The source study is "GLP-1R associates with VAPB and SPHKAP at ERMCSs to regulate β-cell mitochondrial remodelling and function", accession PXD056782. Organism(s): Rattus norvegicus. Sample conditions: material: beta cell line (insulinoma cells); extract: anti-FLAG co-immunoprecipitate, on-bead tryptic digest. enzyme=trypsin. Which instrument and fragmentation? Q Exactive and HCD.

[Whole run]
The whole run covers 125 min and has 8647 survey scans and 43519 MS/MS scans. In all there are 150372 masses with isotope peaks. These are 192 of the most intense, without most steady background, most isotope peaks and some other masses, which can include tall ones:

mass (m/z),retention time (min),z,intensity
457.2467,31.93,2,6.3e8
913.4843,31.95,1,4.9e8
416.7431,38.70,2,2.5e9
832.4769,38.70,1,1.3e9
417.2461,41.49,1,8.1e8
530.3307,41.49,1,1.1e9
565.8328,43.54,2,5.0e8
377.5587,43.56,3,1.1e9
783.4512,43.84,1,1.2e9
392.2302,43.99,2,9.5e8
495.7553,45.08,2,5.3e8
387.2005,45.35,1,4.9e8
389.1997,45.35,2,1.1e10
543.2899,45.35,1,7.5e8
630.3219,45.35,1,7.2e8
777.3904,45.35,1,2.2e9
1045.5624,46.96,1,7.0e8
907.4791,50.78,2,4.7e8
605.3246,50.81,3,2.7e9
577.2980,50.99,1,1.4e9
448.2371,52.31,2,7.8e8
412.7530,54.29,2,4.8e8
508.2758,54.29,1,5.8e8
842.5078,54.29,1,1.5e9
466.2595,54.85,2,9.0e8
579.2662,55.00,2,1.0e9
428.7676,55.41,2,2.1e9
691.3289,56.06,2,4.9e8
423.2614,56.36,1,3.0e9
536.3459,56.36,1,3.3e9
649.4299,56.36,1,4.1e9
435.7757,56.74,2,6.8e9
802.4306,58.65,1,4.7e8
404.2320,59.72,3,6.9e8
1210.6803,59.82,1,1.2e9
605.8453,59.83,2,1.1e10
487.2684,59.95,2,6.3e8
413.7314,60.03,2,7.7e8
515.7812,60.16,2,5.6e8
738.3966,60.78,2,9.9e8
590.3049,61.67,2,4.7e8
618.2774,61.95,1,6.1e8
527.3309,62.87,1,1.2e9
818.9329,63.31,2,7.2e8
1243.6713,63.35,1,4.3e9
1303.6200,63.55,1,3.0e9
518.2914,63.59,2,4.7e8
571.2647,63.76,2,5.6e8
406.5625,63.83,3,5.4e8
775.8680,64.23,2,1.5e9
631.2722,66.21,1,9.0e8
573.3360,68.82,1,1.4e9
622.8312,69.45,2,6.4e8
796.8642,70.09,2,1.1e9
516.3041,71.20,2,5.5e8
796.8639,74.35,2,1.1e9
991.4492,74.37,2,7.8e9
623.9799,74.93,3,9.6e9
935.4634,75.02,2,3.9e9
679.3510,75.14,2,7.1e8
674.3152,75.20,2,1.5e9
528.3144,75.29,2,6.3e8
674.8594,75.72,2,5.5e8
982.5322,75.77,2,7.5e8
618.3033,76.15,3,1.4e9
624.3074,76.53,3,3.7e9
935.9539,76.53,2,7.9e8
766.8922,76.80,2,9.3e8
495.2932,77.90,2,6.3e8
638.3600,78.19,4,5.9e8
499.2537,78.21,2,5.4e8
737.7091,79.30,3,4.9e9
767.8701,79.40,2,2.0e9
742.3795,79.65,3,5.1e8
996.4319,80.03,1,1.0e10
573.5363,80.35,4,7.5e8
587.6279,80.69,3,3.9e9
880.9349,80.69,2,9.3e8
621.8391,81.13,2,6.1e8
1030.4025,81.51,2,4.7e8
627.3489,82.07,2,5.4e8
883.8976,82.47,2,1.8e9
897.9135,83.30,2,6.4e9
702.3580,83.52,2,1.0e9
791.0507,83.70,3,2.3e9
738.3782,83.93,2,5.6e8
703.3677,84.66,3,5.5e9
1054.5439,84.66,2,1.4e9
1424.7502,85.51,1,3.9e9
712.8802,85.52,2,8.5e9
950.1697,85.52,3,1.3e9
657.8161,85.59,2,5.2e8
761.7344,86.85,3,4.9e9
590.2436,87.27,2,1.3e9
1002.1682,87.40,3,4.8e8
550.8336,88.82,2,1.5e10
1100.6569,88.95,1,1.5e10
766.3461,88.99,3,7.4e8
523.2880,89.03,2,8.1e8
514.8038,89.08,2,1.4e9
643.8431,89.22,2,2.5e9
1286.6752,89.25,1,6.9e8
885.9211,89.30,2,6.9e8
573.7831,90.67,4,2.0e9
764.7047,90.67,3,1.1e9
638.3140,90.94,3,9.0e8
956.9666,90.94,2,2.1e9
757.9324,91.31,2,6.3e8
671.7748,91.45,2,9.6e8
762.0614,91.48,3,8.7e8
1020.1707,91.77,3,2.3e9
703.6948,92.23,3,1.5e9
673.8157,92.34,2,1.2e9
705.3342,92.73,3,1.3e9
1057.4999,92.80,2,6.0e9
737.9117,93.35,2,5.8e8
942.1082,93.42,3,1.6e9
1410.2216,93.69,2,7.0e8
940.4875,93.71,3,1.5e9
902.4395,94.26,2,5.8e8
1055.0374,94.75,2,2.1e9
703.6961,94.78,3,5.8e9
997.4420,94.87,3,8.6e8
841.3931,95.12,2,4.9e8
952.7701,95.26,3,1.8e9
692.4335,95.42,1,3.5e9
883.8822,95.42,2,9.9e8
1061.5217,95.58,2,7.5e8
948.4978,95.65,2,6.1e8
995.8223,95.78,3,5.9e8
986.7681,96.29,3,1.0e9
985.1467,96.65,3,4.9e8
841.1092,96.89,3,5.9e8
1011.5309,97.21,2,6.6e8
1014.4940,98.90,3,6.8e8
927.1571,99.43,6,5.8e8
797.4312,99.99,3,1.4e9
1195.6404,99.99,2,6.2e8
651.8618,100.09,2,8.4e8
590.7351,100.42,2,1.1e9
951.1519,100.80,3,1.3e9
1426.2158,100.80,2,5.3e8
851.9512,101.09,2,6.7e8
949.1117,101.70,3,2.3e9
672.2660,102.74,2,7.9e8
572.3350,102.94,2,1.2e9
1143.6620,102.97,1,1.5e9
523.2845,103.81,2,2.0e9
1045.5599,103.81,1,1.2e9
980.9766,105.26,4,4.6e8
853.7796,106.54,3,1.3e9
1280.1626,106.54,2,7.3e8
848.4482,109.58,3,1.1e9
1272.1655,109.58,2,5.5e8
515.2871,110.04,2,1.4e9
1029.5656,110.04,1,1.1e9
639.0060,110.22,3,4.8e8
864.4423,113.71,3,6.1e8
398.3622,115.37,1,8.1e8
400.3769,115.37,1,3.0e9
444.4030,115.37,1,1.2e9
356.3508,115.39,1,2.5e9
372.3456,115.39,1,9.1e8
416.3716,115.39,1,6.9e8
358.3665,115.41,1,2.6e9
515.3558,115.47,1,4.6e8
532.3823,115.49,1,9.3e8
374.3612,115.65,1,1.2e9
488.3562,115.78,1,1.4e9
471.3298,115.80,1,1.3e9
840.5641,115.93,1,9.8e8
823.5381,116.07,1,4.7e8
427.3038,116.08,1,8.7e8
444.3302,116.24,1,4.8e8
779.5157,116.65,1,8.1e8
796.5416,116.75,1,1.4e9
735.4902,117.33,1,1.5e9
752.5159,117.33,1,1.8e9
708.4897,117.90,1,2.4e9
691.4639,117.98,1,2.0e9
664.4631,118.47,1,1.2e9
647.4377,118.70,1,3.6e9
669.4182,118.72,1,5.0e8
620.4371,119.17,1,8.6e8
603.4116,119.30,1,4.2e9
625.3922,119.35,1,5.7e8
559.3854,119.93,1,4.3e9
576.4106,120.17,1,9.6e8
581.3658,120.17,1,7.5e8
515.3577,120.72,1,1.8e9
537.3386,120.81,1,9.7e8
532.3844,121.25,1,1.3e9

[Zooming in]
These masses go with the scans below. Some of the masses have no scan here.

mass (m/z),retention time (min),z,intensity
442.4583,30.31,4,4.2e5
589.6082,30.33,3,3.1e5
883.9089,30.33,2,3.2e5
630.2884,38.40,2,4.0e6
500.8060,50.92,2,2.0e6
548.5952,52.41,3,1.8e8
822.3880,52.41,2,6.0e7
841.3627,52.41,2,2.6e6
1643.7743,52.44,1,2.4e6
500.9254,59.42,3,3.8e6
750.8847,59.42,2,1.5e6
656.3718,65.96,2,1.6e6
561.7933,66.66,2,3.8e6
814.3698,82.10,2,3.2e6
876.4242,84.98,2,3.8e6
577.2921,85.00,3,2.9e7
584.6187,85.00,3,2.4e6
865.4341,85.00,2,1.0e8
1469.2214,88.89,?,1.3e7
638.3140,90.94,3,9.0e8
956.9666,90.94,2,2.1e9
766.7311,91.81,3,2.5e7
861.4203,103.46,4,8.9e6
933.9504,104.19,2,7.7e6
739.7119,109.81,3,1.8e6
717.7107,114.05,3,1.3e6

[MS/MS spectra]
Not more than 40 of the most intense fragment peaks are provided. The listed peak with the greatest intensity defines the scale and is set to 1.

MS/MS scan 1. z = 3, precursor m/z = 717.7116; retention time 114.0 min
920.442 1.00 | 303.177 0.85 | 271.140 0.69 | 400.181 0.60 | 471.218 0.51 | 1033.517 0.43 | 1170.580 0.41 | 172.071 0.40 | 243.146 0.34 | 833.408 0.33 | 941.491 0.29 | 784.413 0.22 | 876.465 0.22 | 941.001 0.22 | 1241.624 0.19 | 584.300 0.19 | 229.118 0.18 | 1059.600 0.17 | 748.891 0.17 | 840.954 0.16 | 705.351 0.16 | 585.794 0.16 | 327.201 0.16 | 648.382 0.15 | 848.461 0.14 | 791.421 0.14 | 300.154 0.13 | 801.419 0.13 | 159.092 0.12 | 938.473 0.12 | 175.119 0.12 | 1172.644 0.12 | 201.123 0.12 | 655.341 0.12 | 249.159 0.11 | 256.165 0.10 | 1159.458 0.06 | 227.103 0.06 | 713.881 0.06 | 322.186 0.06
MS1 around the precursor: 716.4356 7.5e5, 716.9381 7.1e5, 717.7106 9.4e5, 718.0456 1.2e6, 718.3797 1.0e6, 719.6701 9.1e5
Suggested sequence: (+43.01)-GAVEALAAALAHISGATSVDQR, very likely
What each peak is: y1 +R = 175.12; y2 +Q = 303.18; y6 = 705.35; y8 +GA = 833.41; y9 +S = 920.44; y10 +I = 1033.52; y11 +H = 1170.58; y11++ = 585.79; y12 +A = 1241.62; y15++ +AAL = 748.89; y16++ +A = 784.41; y17++ +L = 840.95; y18++ +A = 876.47; y19++ +E = 941.00; b2 +(+43.01)-GA = 172.07; b3 +V = 271.14; b4 +E = 400.18; b5 +A = 471.22; b6 +L = 584.30; b7 +A = 655.34; a3 = 243.15; internal-IS = 201.12; internal-VE = 229.12; internal-ALA = 256.17; internal-AVE = 300.15; internal-LAH = 322.19; internal-ALAA = 327.20

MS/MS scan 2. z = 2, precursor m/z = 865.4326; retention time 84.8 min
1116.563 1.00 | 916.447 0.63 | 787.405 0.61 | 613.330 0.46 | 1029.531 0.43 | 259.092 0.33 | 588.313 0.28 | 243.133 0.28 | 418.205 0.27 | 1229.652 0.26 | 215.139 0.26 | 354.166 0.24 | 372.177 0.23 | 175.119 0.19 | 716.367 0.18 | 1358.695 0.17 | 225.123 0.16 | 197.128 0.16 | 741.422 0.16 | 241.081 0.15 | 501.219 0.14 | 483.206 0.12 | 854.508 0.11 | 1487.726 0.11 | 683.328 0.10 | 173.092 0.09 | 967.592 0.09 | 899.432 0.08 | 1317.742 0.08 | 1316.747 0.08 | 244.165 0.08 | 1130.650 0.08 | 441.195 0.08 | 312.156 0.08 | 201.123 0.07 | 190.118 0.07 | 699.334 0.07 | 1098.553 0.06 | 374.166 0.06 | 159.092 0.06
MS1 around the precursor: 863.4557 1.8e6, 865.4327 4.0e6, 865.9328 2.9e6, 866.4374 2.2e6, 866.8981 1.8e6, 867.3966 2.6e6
Suggested sequence: ELEELSLEAQGIGADR, near certain
What each peak is: y1 +R = 175.12; y4 +GAD = 418.21; y6 +GI = 588.31; y7 +Q = 716.37; y8 +A = 787.41; y9 +E = 916.45; y10 +L = 1029.53; y11 +S = 1116.56; y12 +L = 1229.65; y13 +E = 1358.70; y14 +E = 1487.73; b2 +EL = 243.13; b3 +E = 372.18; b4 +E = 501.22; y7-NH3 = 699.33; y11-H2O = 1098.55; b2-H2O = 225.12; b3-H2O = 354.17; b4-H2O = 483.21; b6-H2O = 683.33; a2 = 215.14; internal-LS = 201.12; internal-EE-H2O = 241.08; internal-EE = 259.09

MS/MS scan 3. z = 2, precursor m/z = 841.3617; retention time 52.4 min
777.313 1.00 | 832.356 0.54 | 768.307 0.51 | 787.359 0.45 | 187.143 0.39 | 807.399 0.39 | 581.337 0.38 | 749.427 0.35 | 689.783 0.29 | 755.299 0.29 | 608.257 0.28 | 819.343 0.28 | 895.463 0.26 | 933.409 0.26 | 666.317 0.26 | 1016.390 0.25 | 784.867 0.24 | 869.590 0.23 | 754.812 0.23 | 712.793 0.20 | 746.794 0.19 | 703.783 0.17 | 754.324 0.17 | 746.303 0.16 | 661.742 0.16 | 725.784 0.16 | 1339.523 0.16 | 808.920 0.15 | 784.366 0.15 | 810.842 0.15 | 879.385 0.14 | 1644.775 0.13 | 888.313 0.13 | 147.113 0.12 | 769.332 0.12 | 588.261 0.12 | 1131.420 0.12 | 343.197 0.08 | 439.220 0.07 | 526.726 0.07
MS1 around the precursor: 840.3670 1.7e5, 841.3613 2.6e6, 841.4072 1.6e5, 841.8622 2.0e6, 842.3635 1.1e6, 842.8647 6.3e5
Suggested sequence: not identified

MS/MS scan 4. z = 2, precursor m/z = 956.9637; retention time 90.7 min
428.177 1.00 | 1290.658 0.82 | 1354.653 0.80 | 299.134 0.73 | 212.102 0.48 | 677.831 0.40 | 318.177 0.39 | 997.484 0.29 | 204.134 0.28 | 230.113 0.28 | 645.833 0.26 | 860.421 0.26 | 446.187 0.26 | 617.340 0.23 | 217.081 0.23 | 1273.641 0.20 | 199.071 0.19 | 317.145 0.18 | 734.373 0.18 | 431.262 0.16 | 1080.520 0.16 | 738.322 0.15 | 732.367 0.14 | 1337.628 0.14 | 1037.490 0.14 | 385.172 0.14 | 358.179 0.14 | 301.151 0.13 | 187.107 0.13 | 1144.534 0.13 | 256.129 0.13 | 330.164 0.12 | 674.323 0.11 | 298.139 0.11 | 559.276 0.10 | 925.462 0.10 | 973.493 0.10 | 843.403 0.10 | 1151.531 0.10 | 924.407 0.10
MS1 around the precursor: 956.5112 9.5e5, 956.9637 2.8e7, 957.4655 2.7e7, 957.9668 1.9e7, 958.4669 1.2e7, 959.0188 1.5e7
Suggested sequence: (+43.01)-SVSELPIM(+15.99)HQDWLNGK, very likely
What each peak is: y2 +GK = 204.13; y3 +N = 318.18; y4 +L = 431.26; y5 +W = 617.34; y6 +D = 732.37; y7 +Q = 860.42; y8 +H = 997.48; y11 +PIM(+15.99) = 1354.65; y11++ = 677.83; y12++ +L = 734.37; b2 +(+43.01)-SV = 230.11; b3 +S = 317.15; b4 +E = 446.19; b5 +L = 559.28; y2-NH3 = 187.11; y3-NH3 = 301.15; y7-NH3 = 843.40; y9-CH4SO = 1080.52; y11-CH4SO = 1290.66; y11-NH3 = 1337.63; y11-CH4SO++ = 645.83; b2-H2O = 212.10; b3-H2O = 299.13; b4-H2O = 428.18; internal-SE-H2O = 199.07; internal-SE = 217.08; internal-SEL = 330.16; internal-PIM(+15.99) = 358.18; internal-PIM(+15.99)HQD = 738.32

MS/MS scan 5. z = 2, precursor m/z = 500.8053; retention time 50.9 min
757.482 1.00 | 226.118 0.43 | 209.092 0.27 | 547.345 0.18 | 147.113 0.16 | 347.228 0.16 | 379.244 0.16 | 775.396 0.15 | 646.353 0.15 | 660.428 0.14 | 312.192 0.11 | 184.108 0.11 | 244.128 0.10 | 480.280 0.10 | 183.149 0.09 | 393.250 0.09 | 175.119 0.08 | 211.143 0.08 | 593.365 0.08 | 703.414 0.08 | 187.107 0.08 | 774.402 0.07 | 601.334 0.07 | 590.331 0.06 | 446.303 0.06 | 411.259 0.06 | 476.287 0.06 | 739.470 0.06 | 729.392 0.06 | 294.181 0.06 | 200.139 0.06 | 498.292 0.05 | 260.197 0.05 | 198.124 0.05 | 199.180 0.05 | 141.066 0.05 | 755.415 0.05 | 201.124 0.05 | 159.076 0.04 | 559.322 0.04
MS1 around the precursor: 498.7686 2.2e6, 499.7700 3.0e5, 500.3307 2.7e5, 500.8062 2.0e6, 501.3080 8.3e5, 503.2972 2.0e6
Suggested sequence: DKPLTVSLK, near certain
What each peak is: y1 +K = 147.11; y2 +L = 260.20; y3 +S = 347.23; y5 +TV = 547.35; y6 +L = 660.43; y7 +P = 757.48; y7++ = 379.24; b2 +DK = 244.13; y7-H2O = 739.47; b2-H2O = 226.12; internal-PL-CO = 183.15; internal-VS = 187.11; internal-TV = 201.12; internal-PL = 211.14; internal-PLT-H2O = 294.18; internal-PLT = 312.19; internal-PLTV = 411.26; internal-PLTVS = 498.29

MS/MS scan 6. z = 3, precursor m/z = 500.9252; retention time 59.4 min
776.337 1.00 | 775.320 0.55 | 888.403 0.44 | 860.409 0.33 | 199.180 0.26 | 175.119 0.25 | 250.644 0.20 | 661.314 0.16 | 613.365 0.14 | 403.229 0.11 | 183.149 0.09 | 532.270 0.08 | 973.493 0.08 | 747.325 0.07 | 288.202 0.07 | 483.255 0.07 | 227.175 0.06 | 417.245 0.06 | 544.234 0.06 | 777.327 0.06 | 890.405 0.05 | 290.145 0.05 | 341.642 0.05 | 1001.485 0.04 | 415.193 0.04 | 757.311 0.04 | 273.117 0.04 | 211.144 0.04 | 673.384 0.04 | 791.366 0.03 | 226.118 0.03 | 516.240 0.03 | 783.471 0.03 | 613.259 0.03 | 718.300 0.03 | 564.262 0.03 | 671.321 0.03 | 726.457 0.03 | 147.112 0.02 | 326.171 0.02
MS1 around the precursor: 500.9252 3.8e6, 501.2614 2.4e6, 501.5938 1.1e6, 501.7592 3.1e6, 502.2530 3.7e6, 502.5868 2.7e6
Suggested sequence: REEESSGLLPIDR, near certain
What each peak is: y1 +R = 175.12; y2 +D = 290.15; y3 +I = 403.23; y4++ +P = 250.64; y5 +L = 613.37; y7 +GL = 783.47; b3 +REE = 415.19; b4 +E = 544.23; b6 +SS = 718.30; b7 +G = 775.32; b8 +L = 888.40; b9 +L = 1001.49; y2-NH3 = 273.12; y4-NH3 = 483.26; b5-H2O = 613.26; b7-H2O = 757.31; a4 = 516.24; a7 = 747.33; a8 = 860.41; a9 = 973.49; internal-LP-CO = 183.15; internal-LL-CO = 199.18; internal-LP = 211.14; internal-LL = 227.18; internal-PID = 326.17

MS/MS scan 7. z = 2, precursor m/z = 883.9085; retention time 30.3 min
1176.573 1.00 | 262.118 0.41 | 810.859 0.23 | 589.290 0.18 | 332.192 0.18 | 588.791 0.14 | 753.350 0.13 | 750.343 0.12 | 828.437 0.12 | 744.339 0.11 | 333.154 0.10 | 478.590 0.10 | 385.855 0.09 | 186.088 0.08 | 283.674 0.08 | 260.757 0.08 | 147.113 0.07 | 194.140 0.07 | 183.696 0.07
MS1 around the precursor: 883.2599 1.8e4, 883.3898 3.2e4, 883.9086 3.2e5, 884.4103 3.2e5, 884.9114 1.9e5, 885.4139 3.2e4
Suggested sequence: FNAEEPHDKETHGQK, very likely
What each peak is: y1 +K = 147.11; y3 +GQ = 332.19; y10 = 1176.57; y10++ = 588.79; y13++ +AEE = 753.35; b2 +FN = 262.12; b3 +A = 333.15; b14++ = 810.86; y13-H2O++ = 744.34; internal-NA = 186.09; y10++ 13C = 589.29

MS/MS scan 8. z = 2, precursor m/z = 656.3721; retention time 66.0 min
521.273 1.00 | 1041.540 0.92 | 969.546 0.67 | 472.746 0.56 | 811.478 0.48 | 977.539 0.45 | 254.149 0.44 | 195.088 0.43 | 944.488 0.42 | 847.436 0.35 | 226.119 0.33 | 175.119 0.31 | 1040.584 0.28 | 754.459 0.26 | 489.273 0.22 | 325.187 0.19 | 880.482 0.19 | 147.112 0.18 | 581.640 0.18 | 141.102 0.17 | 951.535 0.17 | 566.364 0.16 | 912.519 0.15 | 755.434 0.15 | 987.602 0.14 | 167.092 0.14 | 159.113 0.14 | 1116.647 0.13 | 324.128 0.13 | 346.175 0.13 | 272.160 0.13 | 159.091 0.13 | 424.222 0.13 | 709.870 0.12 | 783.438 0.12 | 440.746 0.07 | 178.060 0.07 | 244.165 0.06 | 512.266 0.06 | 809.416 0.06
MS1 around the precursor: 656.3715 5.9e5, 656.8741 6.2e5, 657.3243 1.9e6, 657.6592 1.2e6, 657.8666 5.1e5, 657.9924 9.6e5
Suggested sequence: GTLAGTGPQLQLR, near certain
What each peak is: y1 +R = 175.12; y6 = 754.46; y7 +G = 811.48; y8 +T = 912.52; y9 +G = 969.55; y10 +A = 1040.58; b3 +GTL = 272.16; y9-H2O = 951.54; b3-H2O = 254.15; b4-H2O = 325.19; a3 = 244.17

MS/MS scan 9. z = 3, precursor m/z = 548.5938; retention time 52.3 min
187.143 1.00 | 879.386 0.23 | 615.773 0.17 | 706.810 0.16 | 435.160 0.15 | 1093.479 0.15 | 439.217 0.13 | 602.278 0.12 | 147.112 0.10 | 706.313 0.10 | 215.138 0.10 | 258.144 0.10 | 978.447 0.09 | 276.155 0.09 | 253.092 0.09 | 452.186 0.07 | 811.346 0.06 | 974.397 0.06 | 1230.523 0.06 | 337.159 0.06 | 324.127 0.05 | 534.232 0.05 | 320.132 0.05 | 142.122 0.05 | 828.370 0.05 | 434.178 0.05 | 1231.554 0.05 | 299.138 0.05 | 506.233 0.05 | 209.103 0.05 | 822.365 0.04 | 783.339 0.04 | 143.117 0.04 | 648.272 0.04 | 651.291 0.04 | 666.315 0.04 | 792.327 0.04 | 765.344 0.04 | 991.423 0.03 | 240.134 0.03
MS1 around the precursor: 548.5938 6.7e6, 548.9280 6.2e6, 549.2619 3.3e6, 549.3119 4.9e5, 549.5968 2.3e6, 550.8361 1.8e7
Suggested sequence: TIQAHDVGGYYYEK, near certain
What each peak is: y1 +K = 147.11; y2 +E = 276.16; y3 +Y = 439.22; y4 +Y = 602.28; y5 +Y = 765.34; y6 +G = 822.37; y7 +G = 879.39; y8 +V = 978.45; y9 +D = 1093.48; y10++ +H = 615.77; y11++ +A = 651.29; b2 +TI = 215.14; b6 = 666.32; y2-H2O = 258.14; y12-H2O++ = 706.31; y12-NH3++ = 706.81; a2 = 187.14; internal-AH = 209.10; internal-HD = 253.09; internal-AHD = 324.13; internal-QAH = 337.16; internal-QAHD = 452.19

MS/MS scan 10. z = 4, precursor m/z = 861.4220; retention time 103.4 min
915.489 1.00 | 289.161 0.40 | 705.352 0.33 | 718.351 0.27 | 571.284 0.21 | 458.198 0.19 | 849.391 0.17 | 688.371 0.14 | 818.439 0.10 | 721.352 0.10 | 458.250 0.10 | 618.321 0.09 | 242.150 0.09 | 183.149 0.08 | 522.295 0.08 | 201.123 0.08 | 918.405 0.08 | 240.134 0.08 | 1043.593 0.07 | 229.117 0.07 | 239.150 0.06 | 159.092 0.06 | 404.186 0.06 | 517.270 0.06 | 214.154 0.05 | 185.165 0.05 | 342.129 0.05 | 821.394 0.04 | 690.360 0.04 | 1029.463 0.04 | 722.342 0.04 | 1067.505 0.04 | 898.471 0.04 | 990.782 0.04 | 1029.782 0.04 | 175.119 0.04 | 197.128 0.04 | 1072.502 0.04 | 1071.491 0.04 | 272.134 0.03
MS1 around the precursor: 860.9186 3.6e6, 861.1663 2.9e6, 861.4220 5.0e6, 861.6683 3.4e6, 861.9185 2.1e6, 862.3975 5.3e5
Suggested sequence: RGEDLFMCMDIQLVEALCGFQKPISTLDNR, very likely
What each peak is: y1 +R = 175.12; y2 +N = 289.16; y3 +D = 404.19; y4 +L = 517.27; y5 +T = 618.32; y6 +S = 705.35; y7 +I = 818.44; y8 +P = 915.49; y8++ = 458.25; y9 +K = 1043.59; y9++ = 522.30; y12++ +GFQ = 688.37; b4 = 458.20; b5 +L = 571.28; b6 +F = 718.35; b7 +M = 849.39; y2-NH3 = 272.13; y8-NH3 = 898.47; a6 = 690.36; a7 = 821.39; internal-IS = 201.12; internal-IQ-CO = 214.15; internal-DL = 229.12; internal-IQ = 242.15

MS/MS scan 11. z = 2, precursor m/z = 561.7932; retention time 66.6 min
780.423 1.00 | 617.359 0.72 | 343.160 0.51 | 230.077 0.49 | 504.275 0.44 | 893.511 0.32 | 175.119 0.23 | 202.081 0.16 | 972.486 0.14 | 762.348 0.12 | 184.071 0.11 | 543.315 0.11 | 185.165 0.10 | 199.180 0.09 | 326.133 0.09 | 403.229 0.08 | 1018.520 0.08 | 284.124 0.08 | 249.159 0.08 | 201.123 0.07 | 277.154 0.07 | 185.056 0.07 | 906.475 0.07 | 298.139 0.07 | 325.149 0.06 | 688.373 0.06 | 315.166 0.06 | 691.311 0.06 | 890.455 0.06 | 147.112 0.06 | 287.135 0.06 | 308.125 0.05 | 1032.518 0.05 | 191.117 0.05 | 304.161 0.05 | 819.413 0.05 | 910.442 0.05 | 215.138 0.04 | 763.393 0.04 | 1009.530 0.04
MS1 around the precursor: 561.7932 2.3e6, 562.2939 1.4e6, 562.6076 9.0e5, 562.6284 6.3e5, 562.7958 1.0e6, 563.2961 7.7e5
Suggested sequence: NDLYITVER, near certain
What each peak is: y1 +R = 175.12; y2 +E = 304.16; y3 +V = 403.23; y4 +T = 504.28; y5 +I = 617.36; y6 +Y = 780.42; y7 +L = 893.51; b2 +ND = 230.08; b3 +L = 343.16; y2-NH3 = 287.14; y6-NH3 = 763.39; b3-H2O = 325.15; b3-NH3 = 326.13; a2 = 202.08; a3 = 315.17; internal-TV = 201.12; internal-IT = 215.14; internal-LY-CO = 249.16; internal-LY = 277.15

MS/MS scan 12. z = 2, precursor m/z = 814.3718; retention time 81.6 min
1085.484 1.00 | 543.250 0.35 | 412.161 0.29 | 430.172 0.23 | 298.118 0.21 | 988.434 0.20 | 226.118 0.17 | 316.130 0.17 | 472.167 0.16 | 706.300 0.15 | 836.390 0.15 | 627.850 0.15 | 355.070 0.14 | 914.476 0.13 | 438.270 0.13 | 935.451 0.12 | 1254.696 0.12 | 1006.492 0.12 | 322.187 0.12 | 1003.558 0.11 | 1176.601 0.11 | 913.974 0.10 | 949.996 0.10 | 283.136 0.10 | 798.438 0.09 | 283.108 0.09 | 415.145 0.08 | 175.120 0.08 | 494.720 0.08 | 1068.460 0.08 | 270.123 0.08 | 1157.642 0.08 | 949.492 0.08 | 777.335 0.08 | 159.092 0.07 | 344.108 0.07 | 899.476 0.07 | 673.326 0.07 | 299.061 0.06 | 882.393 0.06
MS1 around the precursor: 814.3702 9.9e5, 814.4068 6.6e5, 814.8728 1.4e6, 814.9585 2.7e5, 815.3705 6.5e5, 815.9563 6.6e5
Suggested sequence: EWNLPPNAPACMER, near certain
What each peak is: y1 +R = 175.12; y6 = 706.30; y7 +A = 777.34; y9 +PN = 988.43; y9++ = 494.72; y10 +P = 1085.48; b2 +EW = 316.13; b3 +N = 430.17; b4 +L = 543.25; y10-NH3 = 1068.46; b2-H2O = 298.12; b3-H2O = 412.16; W immonium = 159.09

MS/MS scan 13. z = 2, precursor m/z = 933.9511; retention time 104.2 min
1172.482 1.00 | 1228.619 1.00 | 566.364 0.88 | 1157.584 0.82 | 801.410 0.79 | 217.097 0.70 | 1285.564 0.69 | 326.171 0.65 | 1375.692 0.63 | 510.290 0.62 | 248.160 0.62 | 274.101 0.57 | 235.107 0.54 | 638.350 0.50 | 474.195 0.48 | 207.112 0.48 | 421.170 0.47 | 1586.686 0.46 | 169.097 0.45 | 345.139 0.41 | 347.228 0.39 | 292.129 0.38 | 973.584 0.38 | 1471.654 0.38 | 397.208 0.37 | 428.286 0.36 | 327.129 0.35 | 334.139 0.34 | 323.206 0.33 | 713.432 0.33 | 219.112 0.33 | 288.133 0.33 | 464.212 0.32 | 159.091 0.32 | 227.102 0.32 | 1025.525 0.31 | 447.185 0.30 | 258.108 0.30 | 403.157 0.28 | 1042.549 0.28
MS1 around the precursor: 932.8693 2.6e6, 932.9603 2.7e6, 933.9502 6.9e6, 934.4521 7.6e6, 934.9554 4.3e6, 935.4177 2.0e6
Suggested sequence: FSADAFADQLYQYVTK, near certain
What each peak is: y2 +TK = 248.16; y3 +V = 347.23; y4 +Y = 510.29; y5 +Q = 638.35; y6 +Y = 801.41; y8 +QL = 1042.55; y9 +D = 1157.58; y10 +A = 1228.62; y11 +F = 1375.69; b2 +FS = 235.11; b4 +AD = 421.17; y8-NH3 = 1025.53; b2-H2O = 217.10; b3-H2O = 288.13; b4-H2O = 403.16; b5-H2O = 474.20; a2 = 207.11; internal-AF = 219.11; internal-ADA = 258.11; internal-SAD = 274.10; internal-YQ = 292.13; internal-DAF = 334.14; internal-SADA = 345.14

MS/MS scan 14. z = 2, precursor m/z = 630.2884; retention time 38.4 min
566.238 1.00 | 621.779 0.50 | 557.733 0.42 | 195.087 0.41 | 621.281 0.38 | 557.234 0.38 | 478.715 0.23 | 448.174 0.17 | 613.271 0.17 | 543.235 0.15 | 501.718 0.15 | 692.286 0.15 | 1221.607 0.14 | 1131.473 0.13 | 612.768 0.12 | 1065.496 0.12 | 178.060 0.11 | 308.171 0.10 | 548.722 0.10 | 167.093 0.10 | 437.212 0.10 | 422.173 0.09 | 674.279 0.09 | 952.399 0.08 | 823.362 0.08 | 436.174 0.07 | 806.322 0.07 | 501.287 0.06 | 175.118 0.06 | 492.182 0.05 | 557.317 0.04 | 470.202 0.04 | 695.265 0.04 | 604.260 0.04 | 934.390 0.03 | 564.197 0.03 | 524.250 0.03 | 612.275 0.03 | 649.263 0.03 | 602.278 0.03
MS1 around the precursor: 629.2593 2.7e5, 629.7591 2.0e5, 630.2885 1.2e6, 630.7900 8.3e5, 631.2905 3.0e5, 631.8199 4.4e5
Suggested sequence: GHLENNPALEK, carrying a calcium ion in place of two protons (+37.947 Da) at an undetermined site, toss-up
What each peak is: y7 = 823.36; y8 +E = 952.40; y9 +L = 1065.50; b2 +GH = 195.09; b3 +L = 308.17; b4 +E = 437.21; b10++ = 557.23; y6-NH3 = 692.29; y7-NH3 = 806.32; y8-H2O = 934.39; b10-NH3++ = 548.72; a2 = 167.09; precursor-H2O++ = 621.28; precursor-NH3++ = 621.78; b10++ 13C = 557.73

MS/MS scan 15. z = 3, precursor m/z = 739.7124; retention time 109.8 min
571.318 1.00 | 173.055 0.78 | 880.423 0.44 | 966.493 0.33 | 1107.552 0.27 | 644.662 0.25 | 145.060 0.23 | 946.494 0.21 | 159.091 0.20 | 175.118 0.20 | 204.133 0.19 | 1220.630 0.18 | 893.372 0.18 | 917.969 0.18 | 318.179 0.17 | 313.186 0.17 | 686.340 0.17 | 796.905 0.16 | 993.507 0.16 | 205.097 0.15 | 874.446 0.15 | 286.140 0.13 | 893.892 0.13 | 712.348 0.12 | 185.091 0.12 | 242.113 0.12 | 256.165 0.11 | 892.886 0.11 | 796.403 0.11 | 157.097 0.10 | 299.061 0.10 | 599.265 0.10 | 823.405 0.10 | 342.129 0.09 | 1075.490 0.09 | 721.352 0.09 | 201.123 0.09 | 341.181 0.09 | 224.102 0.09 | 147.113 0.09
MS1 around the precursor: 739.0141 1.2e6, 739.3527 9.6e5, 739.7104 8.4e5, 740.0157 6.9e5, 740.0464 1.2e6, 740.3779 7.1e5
Suggested sequence: (+43.01)-ELPSGVEELLNLGHDPLADR, very likely
What each peak is: y1 +R = 175.12; y5 = 571.32; y6 +D = 686.34; y7 +H = 823.41; y8 +G = 880.42; y9 +L = 993.51; y10 +N = 1107.55; y11 +L = 1220.63; y14++ +EEL = 796.40; y16++ +GV = 874.45; y17++ +S = 917.97; y18++ +P = 966.49; y18+++ = 644.66; b1 +(+43.01)-E = 173.06; b2 +L = 286.14; a1 = 145.06; internal-GV = 157.10; internal-PS = 185.09; internal-PSG-H2O = 224.10; internal-PSG = 242.11; internal-PSGV = 341.18; internal-PSGVEE = 599.27; y14++ 13C = 796.91

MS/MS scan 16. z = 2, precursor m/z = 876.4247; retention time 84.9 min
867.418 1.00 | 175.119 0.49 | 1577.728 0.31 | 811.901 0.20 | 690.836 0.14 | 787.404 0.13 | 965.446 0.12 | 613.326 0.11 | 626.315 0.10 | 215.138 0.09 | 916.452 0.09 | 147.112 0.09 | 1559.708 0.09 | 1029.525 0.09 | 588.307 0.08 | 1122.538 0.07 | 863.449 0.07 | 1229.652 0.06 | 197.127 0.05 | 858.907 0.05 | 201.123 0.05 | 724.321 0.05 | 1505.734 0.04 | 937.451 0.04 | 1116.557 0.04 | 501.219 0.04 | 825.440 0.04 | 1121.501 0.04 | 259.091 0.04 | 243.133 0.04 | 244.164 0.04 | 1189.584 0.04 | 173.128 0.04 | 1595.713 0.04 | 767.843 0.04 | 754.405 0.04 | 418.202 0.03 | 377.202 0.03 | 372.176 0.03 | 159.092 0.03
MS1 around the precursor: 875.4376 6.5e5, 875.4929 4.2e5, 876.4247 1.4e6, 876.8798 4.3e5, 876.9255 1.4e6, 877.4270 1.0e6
Compared with scan 2, this peptide measures about 21.98 Da heavier. The peaks in common include scan 2's y1, y4, y6, y8, y9, y10, y11 and y12.
Suggested sequence: ELEELSLEAQGIGADR with a sodium ion in place of a proton (+21.982 Da); the site is not settled, very likely
What each peak is: y1 +R = 175.12; y4 +GAD = 418.20; y6 +GI = 588.31; y8 +AQ = 787.40; y9 +E = 916.45; y10 +L = 1029.53; y11 +S = 1116.56; y12 +L = 1229.65; y13++ +E(+21.98) = 690.84; y15++ +LE = 811.90; b2 +EL = 243.13; b3 +E = 372.18; b8 = 965.45; b15 = 1577.73; b15-H2O = 1559.71; a2 = 215.14; a8 = 937.45; precursor-H2O++ = 867.42; internal-LS-CO = 173.13; internal-LS = 201.12

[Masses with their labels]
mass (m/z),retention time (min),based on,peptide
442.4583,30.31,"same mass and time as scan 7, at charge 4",FNAEEPHDKETHGQK
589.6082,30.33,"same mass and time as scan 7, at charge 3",FNAEEPHDKETHGQK
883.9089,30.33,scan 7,FNAEEPHDKETHGQK
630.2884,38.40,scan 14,GHLENNPALEK + a calcium ion in place of two protons (+37.947 Da) (site open) (only a guess)
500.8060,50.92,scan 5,DKPLTVSLK
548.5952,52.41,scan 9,TIQAHDVGGYYYEK
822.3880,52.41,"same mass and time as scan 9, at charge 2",TIQAHDVGGYYYEK
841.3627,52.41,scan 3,unknown
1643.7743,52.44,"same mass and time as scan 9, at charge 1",TIQAHDVGGYYYEK
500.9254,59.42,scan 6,REEESSGLLPIDR
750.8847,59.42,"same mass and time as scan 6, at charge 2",REEESSGLLPIDR
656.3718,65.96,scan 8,GTLAGTGPQLQLR
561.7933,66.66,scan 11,NDLYITVER
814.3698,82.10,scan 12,EWNLPPNAPACMER
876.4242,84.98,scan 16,ELEELSLEAQGIGADR + a sodium ion in place of a proton (+21.982 Da) (site open)
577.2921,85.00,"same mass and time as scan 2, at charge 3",ELEELSLEAQGIGADR
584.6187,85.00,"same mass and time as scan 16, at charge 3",ELEELSLEAQGIGADR with a sodium ion in place of a proton (+21.982 Da); the site is not settled
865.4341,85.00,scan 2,ELEELSLEAQGIGADR
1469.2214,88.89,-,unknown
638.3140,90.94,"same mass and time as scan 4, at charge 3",(+43.01)-SVSELPIM(+15.99)HQDWLNGK
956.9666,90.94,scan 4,(+43.01)-SVSELPIM(+15.99)HQDWLNGK
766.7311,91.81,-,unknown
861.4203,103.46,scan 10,RGEDLFMCMDIQLVEALCGFQKPISTLDNR
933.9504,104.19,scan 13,FSADAFADQLYQYVTK
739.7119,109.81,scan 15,(+43.01)-ELPSGVEELLNLGHDPLADR
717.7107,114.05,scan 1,(+43.01)-GAVEALAAALAHISGATSVDQR